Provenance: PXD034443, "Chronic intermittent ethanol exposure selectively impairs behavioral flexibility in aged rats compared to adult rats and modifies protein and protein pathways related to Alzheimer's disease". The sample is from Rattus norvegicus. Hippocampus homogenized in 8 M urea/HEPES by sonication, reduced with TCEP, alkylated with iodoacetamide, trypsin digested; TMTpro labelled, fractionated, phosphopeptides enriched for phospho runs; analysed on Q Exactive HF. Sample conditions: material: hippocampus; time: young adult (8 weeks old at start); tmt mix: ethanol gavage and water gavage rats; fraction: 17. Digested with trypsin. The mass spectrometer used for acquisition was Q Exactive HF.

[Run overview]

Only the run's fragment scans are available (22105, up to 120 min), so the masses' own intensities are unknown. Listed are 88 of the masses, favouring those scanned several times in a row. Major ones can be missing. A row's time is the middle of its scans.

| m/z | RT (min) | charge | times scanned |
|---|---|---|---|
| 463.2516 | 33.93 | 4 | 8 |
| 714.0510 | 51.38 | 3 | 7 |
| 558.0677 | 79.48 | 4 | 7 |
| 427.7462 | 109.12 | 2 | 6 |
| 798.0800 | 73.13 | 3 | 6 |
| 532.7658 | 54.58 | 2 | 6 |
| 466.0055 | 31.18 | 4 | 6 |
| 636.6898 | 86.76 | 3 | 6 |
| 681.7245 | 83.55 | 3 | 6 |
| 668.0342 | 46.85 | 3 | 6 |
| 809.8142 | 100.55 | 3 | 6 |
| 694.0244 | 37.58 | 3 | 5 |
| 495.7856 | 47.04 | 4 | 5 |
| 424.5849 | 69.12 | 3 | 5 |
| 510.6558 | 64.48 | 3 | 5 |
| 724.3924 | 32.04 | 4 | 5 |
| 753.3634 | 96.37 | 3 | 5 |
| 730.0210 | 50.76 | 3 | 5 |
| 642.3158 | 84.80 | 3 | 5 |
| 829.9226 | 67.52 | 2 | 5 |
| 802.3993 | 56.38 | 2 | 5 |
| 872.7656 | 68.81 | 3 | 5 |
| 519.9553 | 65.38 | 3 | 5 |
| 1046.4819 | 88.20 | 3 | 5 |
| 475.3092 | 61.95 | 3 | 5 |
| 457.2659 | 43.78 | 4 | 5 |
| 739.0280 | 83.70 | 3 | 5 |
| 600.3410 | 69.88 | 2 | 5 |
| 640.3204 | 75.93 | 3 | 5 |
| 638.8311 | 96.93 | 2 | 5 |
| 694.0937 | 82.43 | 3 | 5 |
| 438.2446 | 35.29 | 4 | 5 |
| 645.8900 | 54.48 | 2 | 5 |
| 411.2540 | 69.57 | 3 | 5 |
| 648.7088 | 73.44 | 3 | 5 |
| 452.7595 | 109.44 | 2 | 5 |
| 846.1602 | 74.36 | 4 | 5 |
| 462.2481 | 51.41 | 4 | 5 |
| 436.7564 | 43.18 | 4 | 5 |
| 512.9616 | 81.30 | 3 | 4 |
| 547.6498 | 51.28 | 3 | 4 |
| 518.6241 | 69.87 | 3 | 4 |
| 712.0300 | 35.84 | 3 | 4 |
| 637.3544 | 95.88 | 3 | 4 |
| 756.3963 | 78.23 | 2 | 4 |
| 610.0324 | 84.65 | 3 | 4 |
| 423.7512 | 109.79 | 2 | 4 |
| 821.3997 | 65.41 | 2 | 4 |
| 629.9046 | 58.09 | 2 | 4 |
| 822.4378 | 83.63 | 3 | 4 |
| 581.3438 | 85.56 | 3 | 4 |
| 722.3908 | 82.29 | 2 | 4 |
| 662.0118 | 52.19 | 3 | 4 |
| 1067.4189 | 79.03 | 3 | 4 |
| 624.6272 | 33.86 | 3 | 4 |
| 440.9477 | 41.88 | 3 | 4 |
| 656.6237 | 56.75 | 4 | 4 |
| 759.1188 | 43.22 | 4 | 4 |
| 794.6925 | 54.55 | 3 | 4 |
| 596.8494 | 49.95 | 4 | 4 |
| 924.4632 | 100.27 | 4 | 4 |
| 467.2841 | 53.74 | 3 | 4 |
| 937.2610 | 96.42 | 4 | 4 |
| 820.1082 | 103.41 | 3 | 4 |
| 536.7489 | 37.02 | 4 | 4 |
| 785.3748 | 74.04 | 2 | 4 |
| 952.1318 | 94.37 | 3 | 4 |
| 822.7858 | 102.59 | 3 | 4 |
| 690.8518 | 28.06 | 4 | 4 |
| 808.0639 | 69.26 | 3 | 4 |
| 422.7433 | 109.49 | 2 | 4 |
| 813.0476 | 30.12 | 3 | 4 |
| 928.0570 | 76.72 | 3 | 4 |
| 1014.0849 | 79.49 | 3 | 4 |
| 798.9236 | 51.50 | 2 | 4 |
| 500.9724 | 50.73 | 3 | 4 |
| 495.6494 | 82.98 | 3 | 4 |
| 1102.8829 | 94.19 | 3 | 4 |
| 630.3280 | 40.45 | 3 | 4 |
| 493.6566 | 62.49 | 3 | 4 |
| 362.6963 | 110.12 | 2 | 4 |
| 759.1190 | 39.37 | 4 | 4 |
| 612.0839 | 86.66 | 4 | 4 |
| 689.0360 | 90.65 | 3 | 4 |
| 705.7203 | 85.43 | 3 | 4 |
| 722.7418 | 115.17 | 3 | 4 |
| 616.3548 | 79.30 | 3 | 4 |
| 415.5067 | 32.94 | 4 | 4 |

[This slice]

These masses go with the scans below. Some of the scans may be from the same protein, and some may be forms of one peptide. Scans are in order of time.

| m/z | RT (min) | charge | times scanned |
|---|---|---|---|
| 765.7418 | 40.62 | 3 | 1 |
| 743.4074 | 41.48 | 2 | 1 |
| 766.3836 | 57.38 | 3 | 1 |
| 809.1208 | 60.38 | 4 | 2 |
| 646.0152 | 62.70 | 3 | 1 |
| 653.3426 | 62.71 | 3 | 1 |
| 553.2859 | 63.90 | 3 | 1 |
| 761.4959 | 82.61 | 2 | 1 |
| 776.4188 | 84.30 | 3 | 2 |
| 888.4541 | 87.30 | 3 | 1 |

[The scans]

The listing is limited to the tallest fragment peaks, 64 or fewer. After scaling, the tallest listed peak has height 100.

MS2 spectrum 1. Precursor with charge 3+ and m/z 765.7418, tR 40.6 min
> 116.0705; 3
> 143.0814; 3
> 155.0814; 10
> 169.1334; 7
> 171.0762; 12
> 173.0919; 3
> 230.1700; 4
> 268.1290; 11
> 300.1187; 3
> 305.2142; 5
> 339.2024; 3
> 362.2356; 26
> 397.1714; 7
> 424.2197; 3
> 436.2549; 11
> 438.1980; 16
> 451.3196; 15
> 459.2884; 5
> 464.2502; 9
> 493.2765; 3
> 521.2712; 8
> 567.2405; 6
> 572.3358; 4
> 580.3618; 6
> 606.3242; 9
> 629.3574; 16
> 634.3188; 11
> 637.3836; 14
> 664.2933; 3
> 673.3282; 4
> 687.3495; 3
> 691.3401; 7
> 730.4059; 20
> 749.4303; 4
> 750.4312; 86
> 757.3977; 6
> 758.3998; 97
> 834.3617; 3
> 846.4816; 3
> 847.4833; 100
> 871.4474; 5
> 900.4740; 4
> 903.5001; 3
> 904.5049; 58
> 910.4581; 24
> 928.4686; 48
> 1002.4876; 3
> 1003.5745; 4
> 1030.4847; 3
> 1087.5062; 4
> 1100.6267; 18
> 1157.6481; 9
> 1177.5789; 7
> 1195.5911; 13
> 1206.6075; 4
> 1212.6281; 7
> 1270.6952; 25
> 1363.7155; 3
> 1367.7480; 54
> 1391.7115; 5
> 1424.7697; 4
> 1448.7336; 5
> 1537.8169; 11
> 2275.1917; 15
What it could be:
* [TMTpro]-GPP[Oxidation]GEP[Oxidation]GPP[Oxidation]GPVGPP[Oxidation]GEK[TMTpro], 90%
Identified fragments: 847.4833 -> y5; 758.3998 -> b5; 750.4312 -> y4; 904.5049 -> y6; 1367.7480 -> y11; 928.4686 -> b7; 362.2356 -> b1; 1270.6952 -> y10; 910.4581 -> b7-H2O; 730.4059 -> a5; 1100.6267 -> y8; 438.1980 -> int. P[Oxidation]GPP[Oxidation]G; 629.3574 -> b4; 451.3196 -> y1; 637.3836 -> y3; 1195.5911 -> b10; 171.0762 -> int. P[Oxidation]G; 268.1290 -> int. PP[Oxidation]G; 1537.8169 -> y13; 155.0814 -> int. GP; 464.2502 -> int. PP[Oxidation]GPV; 1157.6481 -> y9; 521.2712 -> int. PP[Oxidation]GPVG; 397.1714 -> int. PP[Oxidation]GE; 1177.5789 -> b10-H2O; 567.2405 -> int. PP[Oxidation]GEP[Oxidation]G; 580.3618 -> y2; 305.2142 -> intact tag; 1448.7336 -> b13; 1391.7115 -> b12; 871.4474 -> b6; 459.2884 -> b2; 900.4740 -> a7; 1424.7697 -> y12; 572.3358 -> b3; 1003.5745 -> y7; 1363.7155 -> a12; 143.0814 -> int. P[Oxidation]G-CO; 424.2197 -> int. P[Oxidation]GPVG; 300.1187 -> int. P[Oxidation]GE

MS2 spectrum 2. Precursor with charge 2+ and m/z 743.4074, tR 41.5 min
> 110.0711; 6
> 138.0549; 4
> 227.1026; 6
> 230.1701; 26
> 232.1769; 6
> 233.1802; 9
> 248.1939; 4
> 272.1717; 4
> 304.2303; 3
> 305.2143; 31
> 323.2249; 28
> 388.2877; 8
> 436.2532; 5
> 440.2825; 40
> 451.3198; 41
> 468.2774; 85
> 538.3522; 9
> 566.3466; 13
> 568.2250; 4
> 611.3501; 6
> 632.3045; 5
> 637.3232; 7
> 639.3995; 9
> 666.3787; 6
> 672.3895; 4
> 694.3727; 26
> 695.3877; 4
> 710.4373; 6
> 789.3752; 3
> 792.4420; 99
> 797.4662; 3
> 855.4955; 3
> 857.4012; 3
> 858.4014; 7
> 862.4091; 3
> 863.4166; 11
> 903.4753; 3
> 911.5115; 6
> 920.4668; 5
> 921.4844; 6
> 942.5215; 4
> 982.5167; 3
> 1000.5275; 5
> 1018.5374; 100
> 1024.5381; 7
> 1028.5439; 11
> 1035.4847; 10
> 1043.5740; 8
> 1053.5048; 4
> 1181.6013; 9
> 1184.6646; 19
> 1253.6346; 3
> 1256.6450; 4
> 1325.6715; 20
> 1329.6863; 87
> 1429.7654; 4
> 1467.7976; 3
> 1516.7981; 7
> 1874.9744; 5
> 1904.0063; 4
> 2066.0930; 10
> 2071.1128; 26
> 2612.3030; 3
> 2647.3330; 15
What it could be:
* [TMTpro]-YPEPEDK[TMTpro], 99%
Identified fragments: 1018.5374 -> y6; 792.4420 -> y4; 468.2774 -> b1; 451.3198 -> y1; 440.2825 -> a1; 305.2143 -> intact tag; 694.3727 -> b3; 566.3466 -> y2; 666.3787 -> a3; 227.1026 -> int. PE; 921.4844 -> y5; 920.4668 -> b5; 1000.5275 -> y6-H2O; 695.3877 -> y3; 568.2250 -> int. PEPED; 903.4753 -> y5-H2O

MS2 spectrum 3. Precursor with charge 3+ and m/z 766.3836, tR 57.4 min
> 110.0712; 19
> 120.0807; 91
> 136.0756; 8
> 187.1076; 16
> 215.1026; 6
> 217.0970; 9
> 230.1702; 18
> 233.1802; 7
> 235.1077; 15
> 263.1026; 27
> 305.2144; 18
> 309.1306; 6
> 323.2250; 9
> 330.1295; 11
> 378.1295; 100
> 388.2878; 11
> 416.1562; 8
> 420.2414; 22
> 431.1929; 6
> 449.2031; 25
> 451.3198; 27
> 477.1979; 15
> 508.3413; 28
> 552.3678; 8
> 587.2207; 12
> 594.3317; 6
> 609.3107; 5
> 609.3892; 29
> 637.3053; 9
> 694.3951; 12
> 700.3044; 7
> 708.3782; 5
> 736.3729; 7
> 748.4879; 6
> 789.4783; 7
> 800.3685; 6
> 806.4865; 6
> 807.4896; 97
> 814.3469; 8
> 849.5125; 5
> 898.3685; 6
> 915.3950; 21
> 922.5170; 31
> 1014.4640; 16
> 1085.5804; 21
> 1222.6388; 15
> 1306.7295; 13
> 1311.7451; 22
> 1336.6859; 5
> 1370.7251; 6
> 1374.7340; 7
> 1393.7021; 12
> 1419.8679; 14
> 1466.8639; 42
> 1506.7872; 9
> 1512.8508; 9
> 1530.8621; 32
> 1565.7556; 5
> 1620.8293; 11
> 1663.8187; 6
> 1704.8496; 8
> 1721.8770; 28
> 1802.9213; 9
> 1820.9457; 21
What it could be:
* FDDVVTNLGNHYDPTTGK[TMTpro], 99%
Identified fragments: 378.1295 -> b3; 807.4896 -> y5; 120.0807 -> F immonium; 922.5170 -> y6; 609.3892 -> y3; 1721.8770 -> y13; 508.3413 -> y2; 451.3198 -> y1; 263.1026 -> b2; 449.2031 -> a4; 1085.5804 -> y7; 915.3950 -> b17-NH3++; 1820.9457 -> y14; 110.0712 -> H immonium; 305.2144 -> intact tag; 187.1076 -> int. DV-CO; 477.1979 -> b4; 1222.6388 -> y8; 235.1077 -> a2; 1393.7021 -> y10; 330.1295 -> int. DDV; 1620.8293 -> y12; 1802.9213 -> y14-H2O; 1506.7872 -> y11; 1704.8496 -> y13-NH3; 136.0756 -> Y immonium; 416.1562 -> int. HYD; 789.4783 -> y5-H2O; 215.1026 -> int. DV; 309.1306 -> int. GNH; 1336.6859 -> y9

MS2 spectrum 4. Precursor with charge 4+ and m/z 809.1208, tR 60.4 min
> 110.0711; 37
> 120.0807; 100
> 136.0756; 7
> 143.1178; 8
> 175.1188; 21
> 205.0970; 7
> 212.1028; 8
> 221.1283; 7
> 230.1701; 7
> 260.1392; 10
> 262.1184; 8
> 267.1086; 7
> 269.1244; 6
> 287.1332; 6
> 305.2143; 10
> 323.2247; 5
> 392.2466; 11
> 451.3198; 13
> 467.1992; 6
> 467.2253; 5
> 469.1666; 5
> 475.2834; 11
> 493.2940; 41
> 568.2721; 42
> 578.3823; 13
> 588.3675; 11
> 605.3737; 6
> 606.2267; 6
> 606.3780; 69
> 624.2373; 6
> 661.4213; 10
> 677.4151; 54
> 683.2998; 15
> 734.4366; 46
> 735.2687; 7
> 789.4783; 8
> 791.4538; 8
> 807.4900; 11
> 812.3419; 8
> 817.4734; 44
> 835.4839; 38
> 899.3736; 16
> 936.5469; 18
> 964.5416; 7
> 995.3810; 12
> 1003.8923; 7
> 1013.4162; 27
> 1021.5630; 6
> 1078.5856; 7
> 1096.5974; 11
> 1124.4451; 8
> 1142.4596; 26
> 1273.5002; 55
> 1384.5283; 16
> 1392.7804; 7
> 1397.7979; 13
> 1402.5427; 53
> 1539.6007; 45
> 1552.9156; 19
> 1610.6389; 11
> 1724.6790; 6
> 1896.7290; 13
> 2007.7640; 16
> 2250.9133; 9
What it could be:
* [TMTpro]-STLAGTFGGLQGDNAHEMENSEDTYER, 99%
Identified fragments: 120.0807 -> F immonium; 606.3780 -> b3; 1273.5002 -> y10; 677.4151 -> b4; 1402.5427 -> y11; 734.4366 -> b5; 1539.6007 -> y12; 817.4734 -> b6-H2O; 568.2721 -> y4; 493.2940 -> b2; 835.4839 -> b6; 110.0711 -> H immonium; 1013.4162 -> y8; 1142.4596 -> y9; 175.1188 -> y1; 899.3736 -> y7; 1384.5283 -> y11-H2O; 2007.7640 -> y17-NH3; 683.2998 -> y5; 1896.7290 -> y16; 578.3823 -> a3; 807.4900 -> a6; 1096.5974 -> b9; 1610.6389 -> y13; 475.2834 -> b2-H2O; 392.2466 -> b1; 588.3675 -> b3-H2O; 305.2143 -> intact tag; 1124.4451 -> y9-H2O; 812.3419 -> y6; 262.1184 -> int. FGG; 964.5416 -> b7-H2O; 267.1086 -> int. HE; 205.0970 -> int. FG; 136.0756 -> Y immonium; 1078.5856 -> b9-H2O; 1003.8923 -> y17-H2O++; 287.1332 -> y2-NH3; 1021.5630 -> b8-H2O; 1724.6790 -> y14; 467.2253 -> y3

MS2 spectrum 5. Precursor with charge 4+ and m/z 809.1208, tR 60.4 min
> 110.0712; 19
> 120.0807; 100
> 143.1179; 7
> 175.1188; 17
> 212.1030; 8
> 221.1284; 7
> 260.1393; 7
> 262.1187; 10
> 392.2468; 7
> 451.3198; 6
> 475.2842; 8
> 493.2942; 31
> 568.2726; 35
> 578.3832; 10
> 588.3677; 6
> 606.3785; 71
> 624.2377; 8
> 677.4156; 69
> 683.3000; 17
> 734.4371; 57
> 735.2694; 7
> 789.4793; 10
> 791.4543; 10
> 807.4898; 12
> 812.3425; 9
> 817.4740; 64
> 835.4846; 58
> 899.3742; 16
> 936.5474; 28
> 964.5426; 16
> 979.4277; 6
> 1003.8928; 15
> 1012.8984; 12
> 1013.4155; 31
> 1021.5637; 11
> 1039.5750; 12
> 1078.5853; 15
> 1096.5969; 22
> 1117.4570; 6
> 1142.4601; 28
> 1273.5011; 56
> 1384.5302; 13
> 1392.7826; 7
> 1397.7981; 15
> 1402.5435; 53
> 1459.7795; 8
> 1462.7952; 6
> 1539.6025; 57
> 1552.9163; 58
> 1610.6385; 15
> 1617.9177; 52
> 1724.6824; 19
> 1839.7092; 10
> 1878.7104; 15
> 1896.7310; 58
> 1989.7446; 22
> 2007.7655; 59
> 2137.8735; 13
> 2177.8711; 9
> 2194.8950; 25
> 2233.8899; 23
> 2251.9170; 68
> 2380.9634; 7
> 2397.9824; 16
The same precursor as scan 4 and at about the same time. The peaks in common include scan 4's y8, y9, y10, y11, y12, y13, y14 and y16.
What it could be:
* [TMTpro]-STLAGTFGGLQGDNAHEMENSEDTYER, 99%
Identified fragments: 120.0807 -> F immonium; 606.3785 -> b3; 677.4156 -> b4; 2251.9170 -> y20; 817.4740 -> b6-H2O; 2007.7655 -> y17-NH3; 1896.7310 -> y16; 835.4846 -> b6; 1539.6025 -> y12; 734.4371 -> b5; 1273.5011 -> y10; 1402.5435 -> y11; 568.2726 -> y4; 1013.4155 -> y8; 493.2942 -> b2; 1142.4601 -> y9; 2194.8950 -> y19; 2233.8899 -> y20-H2O; 1096.5969 -> b9; 110.0712 -> H immonium; 1724.6824 -> y14; 683.3000 -> y5; 175.1188 -> y1; 899.3742 -> y7; 964.5426 -> b7-H2O; 1878.7104 -> y16-H2O; 1610.6385 -> y13; 1003.8928 -> y17-H2O++; 1078.5853 -> b9-H2O; 2137.8735 -> y18; 1384.5302 -> y11-H2O; 1012.8984 -> y17++; 1039.5750 -> b8; 807.4898 -> a6; 1021.5637 -> b8-H2O; 262.1187 -> int. FGG; 578.3832 -> a3; 1839.7092 -> y15; 2177.8711 -> y19-NH3; 812.3425 -> y6; 475.2842 -> b2-H2O; 2380.9634 -> y21-H2O; 392.2468 -> b1; 588.3677 -> b3-H2O; 1117.4570 -> y20-H2O++

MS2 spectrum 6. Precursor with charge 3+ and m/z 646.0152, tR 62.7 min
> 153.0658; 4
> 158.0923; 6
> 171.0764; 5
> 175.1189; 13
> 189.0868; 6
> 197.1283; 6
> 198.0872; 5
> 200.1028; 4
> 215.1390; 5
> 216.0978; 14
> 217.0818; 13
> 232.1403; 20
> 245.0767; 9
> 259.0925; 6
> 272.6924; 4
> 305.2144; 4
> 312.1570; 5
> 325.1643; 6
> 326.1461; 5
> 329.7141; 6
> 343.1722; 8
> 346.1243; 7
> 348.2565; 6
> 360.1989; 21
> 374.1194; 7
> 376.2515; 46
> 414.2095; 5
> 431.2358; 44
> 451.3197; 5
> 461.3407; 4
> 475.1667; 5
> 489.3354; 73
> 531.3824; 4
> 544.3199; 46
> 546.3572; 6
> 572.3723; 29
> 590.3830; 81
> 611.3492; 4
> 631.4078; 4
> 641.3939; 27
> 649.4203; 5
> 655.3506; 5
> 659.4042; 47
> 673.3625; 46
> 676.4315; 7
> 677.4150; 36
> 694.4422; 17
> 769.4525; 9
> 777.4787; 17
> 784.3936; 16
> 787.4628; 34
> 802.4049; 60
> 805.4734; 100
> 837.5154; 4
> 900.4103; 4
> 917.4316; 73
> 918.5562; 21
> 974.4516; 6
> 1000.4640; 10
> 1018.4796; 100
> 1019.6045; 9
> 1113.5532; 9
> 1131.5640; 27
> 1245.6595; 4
What it could be:
* [TMTpro]-ALTSQLTDEELAQGR, 99%
Identified fragments: 805.4734 -> b5; 1018.4796 -> y9; 590.3830 -> b3; 489.3354 -> b2; 917.4316 -> y8; 802.4049 -> y7; 659.4042 -> b4-H2O; 544.3199 -> y5; 673.3625 -> y6; 376.2515 -> b1; 431.2358 -> y4; 677.4150 -> b4; 787.4628 -> b5-H2O; 572.3723 -> b3-H2O; 1131.5640 -> y10; 918.5562 -> b6; 360.1989 -> y3; 232.1403 -> y2; 777.4787 -> a5; 784.3936 -> y7-H2O; 216.0978 -> int. SQ; 217.0818 -> int. TD; 175.1189 -> y1; 1000.4640 -> y9-H2O; 1019.6045 -> b7; 1113.5532 -> y10-H2O; 245.0767 -> int. DE; 343.1722 -> y3-NH3; 374.1194 -> int. DEE; 346.1243 -> int. TDE; 348.2565 -> a1; 259.0925 -> int. EE; 158.0923 -> y1-NH3; 197.1283 -> int. LT-H2O; 189.0868 -> int. TS; 414.2095 -> y4-NH3; 655.3506 -> y6-H2O; 475.1667 -> int. TDEE; 215.1390 -> int. LT; 171.0764 -> int. TS-H2O; 649.4203 -> a4; 198.0872 -> int. SQ-H2O; 200.1028 -> int. AQ; 461.3407 -> a2; 900.4103 -> y8-NH3; 305.2144 -> intact tag; 1245.6595 -> b9-H2O

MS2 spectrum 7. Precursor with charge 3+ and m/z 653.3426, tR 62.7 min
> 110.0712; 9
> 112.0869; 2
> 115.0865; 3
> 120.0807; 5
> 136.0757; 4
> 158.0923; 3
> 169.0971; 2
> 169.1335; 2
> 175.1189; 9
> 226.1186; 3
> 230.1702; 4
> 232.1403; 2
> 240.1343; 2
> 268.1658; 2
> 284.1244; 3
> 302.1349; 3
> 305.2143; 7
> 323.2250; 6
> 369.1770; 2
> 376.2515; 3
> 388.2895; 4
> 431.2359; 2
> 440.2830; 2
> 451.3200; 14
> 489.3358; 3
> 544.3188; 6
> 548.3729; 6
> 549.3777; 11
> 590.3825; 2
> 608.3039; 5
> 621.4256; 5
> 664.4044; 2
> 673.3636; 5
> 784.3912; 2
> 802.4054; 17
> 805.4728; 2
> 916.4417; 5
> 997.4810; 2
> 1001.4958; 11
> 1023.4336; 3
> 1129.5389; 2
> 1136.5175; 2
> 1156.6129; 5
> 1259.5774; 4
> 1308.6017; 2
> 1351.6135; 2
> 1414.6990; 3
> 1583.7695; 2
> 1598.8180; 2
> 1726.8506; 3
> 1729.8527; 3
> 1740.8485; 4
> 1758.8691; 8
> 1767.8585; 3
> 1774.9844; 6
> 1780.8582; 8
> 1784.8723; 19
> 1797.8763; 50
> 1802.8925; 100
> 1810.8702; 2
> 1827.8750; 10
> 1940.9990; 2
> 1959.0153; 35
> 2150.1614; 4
Compared with scan 6, this peptide measures about 21.98 Da heavier. The peaks in common include that scan's b3, b5, y1, y2, y4, y5, y6 and y7.
What it could be:
* [TMTpro]-ALTSQLTDEELAQGR and a sodium ion in place of a proton (+21.982 Da), position not fixed by the fragments, 90%
Identified fragments: 802.4054 -> y7; 175.1189 -> y1; 305.2143 -> intact tag; 544.3188 -> y5; 1156.6129 -> b8; 673.3636 -> y6; 1414.6990 -> b10; 376.2515 -> b1; 1023.4336 -> y9-NH3; 489.3358 -> b2; 158.0923 -> y1-NH3; 112.0869 -> R-NH3 immonium; 1351.6135 -> y12-NH3; 232.1403 -> y2; 1136.5175 -> y10-NH3; 431.2359 -> y4; 784.3912 -> y7-H2O; 590.3825 -> b3; 1598.8180 -> b12; 805.4728 -> b5

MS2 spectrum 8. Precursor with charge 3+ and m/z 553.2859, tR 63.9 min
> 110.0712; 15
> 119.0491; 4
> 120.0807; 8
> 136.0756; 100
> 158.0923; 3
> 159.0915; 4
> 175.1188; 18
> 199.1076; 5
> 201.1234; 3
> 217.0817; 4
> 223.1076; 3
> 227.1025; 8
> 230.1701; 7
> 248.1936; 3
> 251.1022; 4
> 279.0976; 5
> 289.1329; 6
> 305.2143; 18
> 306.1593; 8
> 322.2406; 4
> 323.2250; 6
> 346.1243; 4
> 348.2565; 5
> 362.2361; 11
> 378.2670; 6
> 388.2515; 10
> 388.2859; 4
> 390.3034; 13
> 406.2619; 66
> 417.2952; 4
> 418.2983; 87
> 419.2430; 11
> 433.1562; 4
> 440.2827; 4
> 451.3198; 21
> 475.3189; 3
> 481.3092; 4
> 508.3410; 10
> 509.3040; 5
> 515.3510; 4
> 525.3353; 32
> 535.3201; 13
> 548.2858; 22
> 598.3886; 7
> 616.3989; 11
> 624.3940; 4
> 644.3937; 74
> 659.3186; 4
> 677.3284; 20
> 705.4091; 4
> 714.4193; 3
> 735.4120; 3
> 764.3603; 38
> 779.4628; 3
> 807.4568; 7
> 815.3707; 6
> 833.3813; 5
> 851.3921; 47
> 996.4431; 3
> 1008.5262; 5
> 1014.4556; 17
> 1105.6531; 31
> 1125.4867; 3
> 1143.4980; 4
What it could be:
* [TMTpro]-LPEYSSEEIMR, 99%
Identified fragments: 136.0756 -> Y immonium; 418.2983 -> b1; 644.3937 -> b3; 851.3921 -> y7; 764.3603 -> y6; 548.2858 -> y4; 677.3284 -> y5; 175.1188 -> y1; 305.2143 -> intact tag; 1014.4556 -> y8; 390.3034 -> a1; 419.2430 -> y3; 616.3989 -> a3; 227.1025 -> int. PE; 306.1593 -> y2; 807.4568 -> b4; 289.1329 -> y2-NH3; 199.1076 -> int. PE-CO; 833.3813 -> y7-H2O; 251.1022 -> int. YS; 515.3510 -> b2; 659.3186 -> y5-H2O; 217.0817 -> int. SE; 346.1243 -> int. SEE; 1143.4980 -> y9; 433.1562 -> int. SSEE; 779.4628 -> a4; 996.4431 -> y8-H2O; 158.0923 -> y1-NH3; 1125.4867 -> y9-H2O; 223.1076 -> int. YS-CO

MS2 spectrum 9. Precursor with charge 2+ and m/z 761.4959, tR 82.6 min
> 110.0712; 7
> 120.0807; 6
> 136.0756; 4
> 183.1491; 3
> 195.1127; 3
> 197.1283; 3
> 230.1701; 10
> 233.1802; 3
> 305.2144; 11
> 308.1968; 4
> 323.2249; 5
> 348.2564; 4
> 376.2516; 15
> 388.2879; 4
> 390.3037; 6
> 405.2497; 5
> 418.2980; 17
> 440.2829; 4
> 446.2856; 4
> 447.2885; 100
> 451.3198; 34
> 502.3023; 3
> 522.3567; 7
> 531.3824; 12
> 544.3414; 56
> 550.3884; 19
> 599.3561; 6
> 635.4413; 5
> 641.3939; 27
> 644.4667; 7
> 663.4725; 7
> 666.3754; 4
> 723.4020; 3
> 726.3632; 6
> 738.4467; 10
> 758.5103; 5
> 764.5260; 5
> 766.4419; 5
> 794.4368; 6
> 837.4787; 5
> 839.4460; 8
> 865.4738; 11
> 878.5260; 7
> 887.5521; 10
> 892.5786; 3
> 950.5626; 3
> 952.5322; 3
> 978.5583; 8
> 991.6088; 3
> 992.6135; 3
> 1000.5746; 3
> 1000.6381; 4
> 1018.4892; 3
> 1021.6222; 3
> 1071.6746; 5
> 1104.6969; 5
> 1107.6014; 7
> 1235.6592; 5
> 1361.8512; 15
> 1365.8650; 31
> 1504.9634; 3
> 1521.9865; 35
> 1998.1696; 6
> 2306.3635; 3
What it could be:
* [TMTpro]-LLLNELAK[TMTpro], 99%
Identified fragments: 544.3414 -> y7-NH3++; 1521.9865 -> p; 451.3198 -> y1; 418.2980 -> b1; 531.3824 -> b2; 305.2144 -> intact tag; 887.5521 -> b5; 878.5260 -> y5; 522.3567 -> y2; 644.4667 -> b3; 390.3037 -> a1; 1104.6969 -> y7; 1071.6746 -> b7; 635.4413 -> y3; 758.5103 -> b4; 1000.6381 -> b6; 991.6088 -> y6; 992.6135 -> y6 M+1

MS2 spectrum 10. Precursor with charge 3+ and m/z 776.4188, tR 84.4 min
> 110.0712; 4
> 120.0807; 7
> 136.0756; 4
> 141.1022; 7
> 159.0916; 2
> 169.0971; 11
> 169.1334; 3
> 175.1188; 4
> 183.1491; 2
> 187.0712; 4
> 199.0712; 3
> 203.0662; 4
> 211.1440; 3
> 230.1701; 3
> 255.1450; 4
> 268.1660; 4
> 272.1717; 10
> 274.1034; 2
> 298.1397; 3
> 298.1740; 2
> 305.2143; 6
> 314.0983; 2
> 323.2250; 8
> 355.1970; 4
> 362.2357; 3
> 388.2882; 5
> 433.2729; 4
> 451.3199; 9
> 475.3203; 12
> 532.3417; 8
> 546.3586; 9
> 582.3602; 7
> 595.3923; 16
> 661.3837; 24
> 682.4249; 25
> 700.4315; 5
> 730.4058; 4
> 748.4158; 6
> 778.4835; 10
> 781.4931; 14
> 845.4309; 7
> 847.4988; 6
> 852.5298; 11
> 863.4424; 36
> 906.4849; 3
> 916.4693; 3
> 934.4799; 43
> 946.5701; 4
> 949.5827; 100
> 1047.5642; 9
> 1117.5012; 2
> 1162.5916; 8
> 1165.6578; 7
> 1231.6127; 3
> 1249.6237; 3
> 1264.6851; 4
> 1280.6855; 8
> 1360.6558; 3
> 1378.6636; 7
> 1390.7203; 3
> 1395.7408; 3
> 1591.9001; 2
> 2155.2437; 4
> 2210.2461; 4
What it could be:
* [TMTpro]-GLGESDALDSEPAVSPLLPR, 99%
Identified fragments: 949.5827 -> y9; 934.4799 -> b7; 863.4424 -> b6; 682.4249 -> y6; 661.3837 -> b4; 595.3923 -> y5; 781.4931 -> y7; 475.3203 -> b2; 169.0971 -> int. PA; 852.5298 -> y8; 272.1717 -> y2; 1047.5642 -> b8; 532.3417 -> b3; 1280.6855 -> y12; 1162.5916 -> b9; 1165.6578 -> y11; 1378.6636 -> b11; 845.4309 -> b6-H2O; 141.1022 -> int. PA-CO; 748.4158 -> b5; 305.2143 -> intact tag; 203.0662 -> int. SD; 187.0712 -> int. GE; 268.1660 -> int. PAV; 730.4058 -> b5-H2O; 355.1970 -> int. PAVS; 255.1450 -> y2-NH3; 175.1188 -> y1; 1231.6127 -> b10-H2O; 362.2357 -> b1; 298.1397 -> int. EPA; 916.4693 -> b7-H2O; 1249.6237 -> b10; 1360.6558 -> b11-H2O; 211.1440 -> int. PL; 906.4849 -> a7; 183.1491 -> int. PL-CO; 274.1034 -> int. GES; 298.1740 -> int. SPL

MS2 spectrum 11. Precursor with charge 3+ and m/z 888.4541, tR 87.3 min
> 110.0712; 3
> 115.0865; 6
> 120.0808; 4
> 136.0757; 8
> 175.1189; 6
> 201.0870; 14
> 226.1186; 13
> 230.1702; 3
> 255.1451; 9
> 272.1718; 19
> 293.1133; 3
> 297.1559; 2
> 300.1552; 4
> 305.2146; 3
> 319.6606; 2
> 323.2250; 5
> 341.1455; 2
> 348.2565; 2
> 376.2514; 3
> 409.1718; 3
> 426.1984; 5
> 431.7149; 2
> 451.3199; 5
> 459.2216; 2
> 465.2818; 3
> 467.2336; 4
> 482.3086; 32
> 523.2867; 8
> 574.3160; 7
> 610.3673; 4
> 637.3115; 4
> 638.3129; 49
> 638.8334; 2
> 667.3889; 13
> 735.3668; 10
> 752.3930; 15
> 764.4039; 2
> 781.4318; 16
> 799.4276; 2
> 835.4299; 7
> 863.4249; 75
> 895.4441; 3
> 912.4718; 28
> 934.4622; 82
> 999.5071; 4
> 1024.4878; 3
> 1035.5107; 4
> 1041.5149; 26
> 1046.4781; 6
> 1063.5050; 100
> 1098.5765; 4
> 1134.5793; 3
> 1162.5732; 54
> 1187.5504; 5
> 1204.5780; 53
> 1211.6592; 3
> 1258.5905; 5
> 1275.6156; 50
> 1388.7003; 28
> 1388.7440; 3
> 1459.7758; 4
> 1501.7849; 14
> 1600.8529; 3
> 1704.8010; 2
What it could be:
* [TMTpro]-AM[Oxidation]DPQAEVLLAYEMNGQPLPR, 99%
Identified fragments: 1063.5050 -> b7; 934.4622 -> b6; 863.4249 -> b5; 1162.5732 -> b8; 1204.5780 -> y10; 1275.6156 -> y11; 638.3129 -> b3; 482.3086 -> y4; 912.4718 -> y8; 1388.7003 -> y12; 1041.5149 -> y9; 272.1718 -> y2; 781.4318 -> y7; 1501.7849 -> y13; 201.0870 -> int. AE; 667.3889 -> y6; 226.1186 -> int. PQ; 735.3668 -> b4; 255.1451 -> y2-NH3; 523.2867 -> b2; 136.0757 -> Y immonium; 574.3160 -> b3-CH4SO; 835.4299 -> a5; 175.1189 -> y1; 1046.4781 -> b7-NH3; 426.1984 -> int. PQAE; 1187.5504 -> y10-NH3; 1258.5905 -> y11-NH3; 1035.5107 -> a7; 1459.7758 -> b11; 610.3673 -> y5; 999.5071 -> b7-CH4SO; 1098.5765 -> b8-CH4SO; 300.1552 -> int. AEV; 376.2514 -> b1; 1600.8529 -> y14; 293.1133 -> int. YE; 1134.5793 -> a8; 1024.4878 -> y9-NH3; 1388.7440 -> b10; 465.2818 -> y4-NH3; 1211.6592 -> b9-CH4SO; 305.2146 -> intact tag; 895.4441 -> y8-NH3; 799.4276 -> b5-CH4SO; 348.2565 -> a1; 764.4039 -> y7-NH3; 297.1559 -> int. PQA; 341.1455 -> int. DPQ

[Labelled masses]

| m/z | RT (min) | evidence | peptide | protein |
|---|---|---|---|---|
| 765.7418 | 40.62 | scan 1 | [TMTpro]-GPP[Oxidation]GEP[Oxidation]GPP[Oxidation]GPVGPP[Oxidation]GEK[TMTpro] | C1ql3 |
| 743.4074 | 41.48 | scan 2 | [TMTpro]-YPEPEDK[TMTpro] | Me2 |
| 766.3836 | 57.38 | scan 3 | FDDVVTNLGNHYDPTTGK[TMTpro] | C1ql3 |
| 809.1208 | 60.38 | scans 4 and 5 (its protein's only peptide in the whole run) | [TMTpro]-STLAGTFGGLQGDNAHEMENSEDTYER | Rem2 (rests on one peptide) |
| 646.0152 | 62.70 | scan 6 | [TMTpro]-ALTSQLTDEELAQGR | Me2 |
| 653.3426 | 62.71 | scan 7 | [TMTpro]-ALTSQLTDEELAQGR with a sodium ion in place of a proton (+21.982 Da) (unlocalised) | Me2 |
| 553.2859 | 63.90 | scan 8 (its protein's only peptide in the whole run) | [TMTpro]-LPEYSSEEIMR | Hectd1 (rests on one peptide) |
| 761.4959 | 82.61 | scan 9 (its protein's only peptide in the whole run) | [TMTpro]-LLLNELAK[TMTpro] | Mtcl2 (rests on one peptide) |
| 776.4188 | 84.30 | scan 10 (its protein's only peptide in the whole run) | [TMTpro]-GLGESDALDSEPAVSPLLPR | Abl1 (rests on one peptide) |
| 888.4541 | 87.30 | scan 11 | [TMTpro]-AM[Oxidation]DPQAEVLLAYEMNGQPLPR | Suox |

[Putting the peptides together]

- Scans 1 and 3: 2 peptides of Adiponectin j (C1ql3, D4A3T5). These scans cover residues 76-93 and 145-162 of its 255 residues.
- Scans 2, 6 and 7: 2 peptides of Malic enzyme (Me2, A0A0G2K502). These scans cover residues 511-525 and 557-563 of its 598 residues.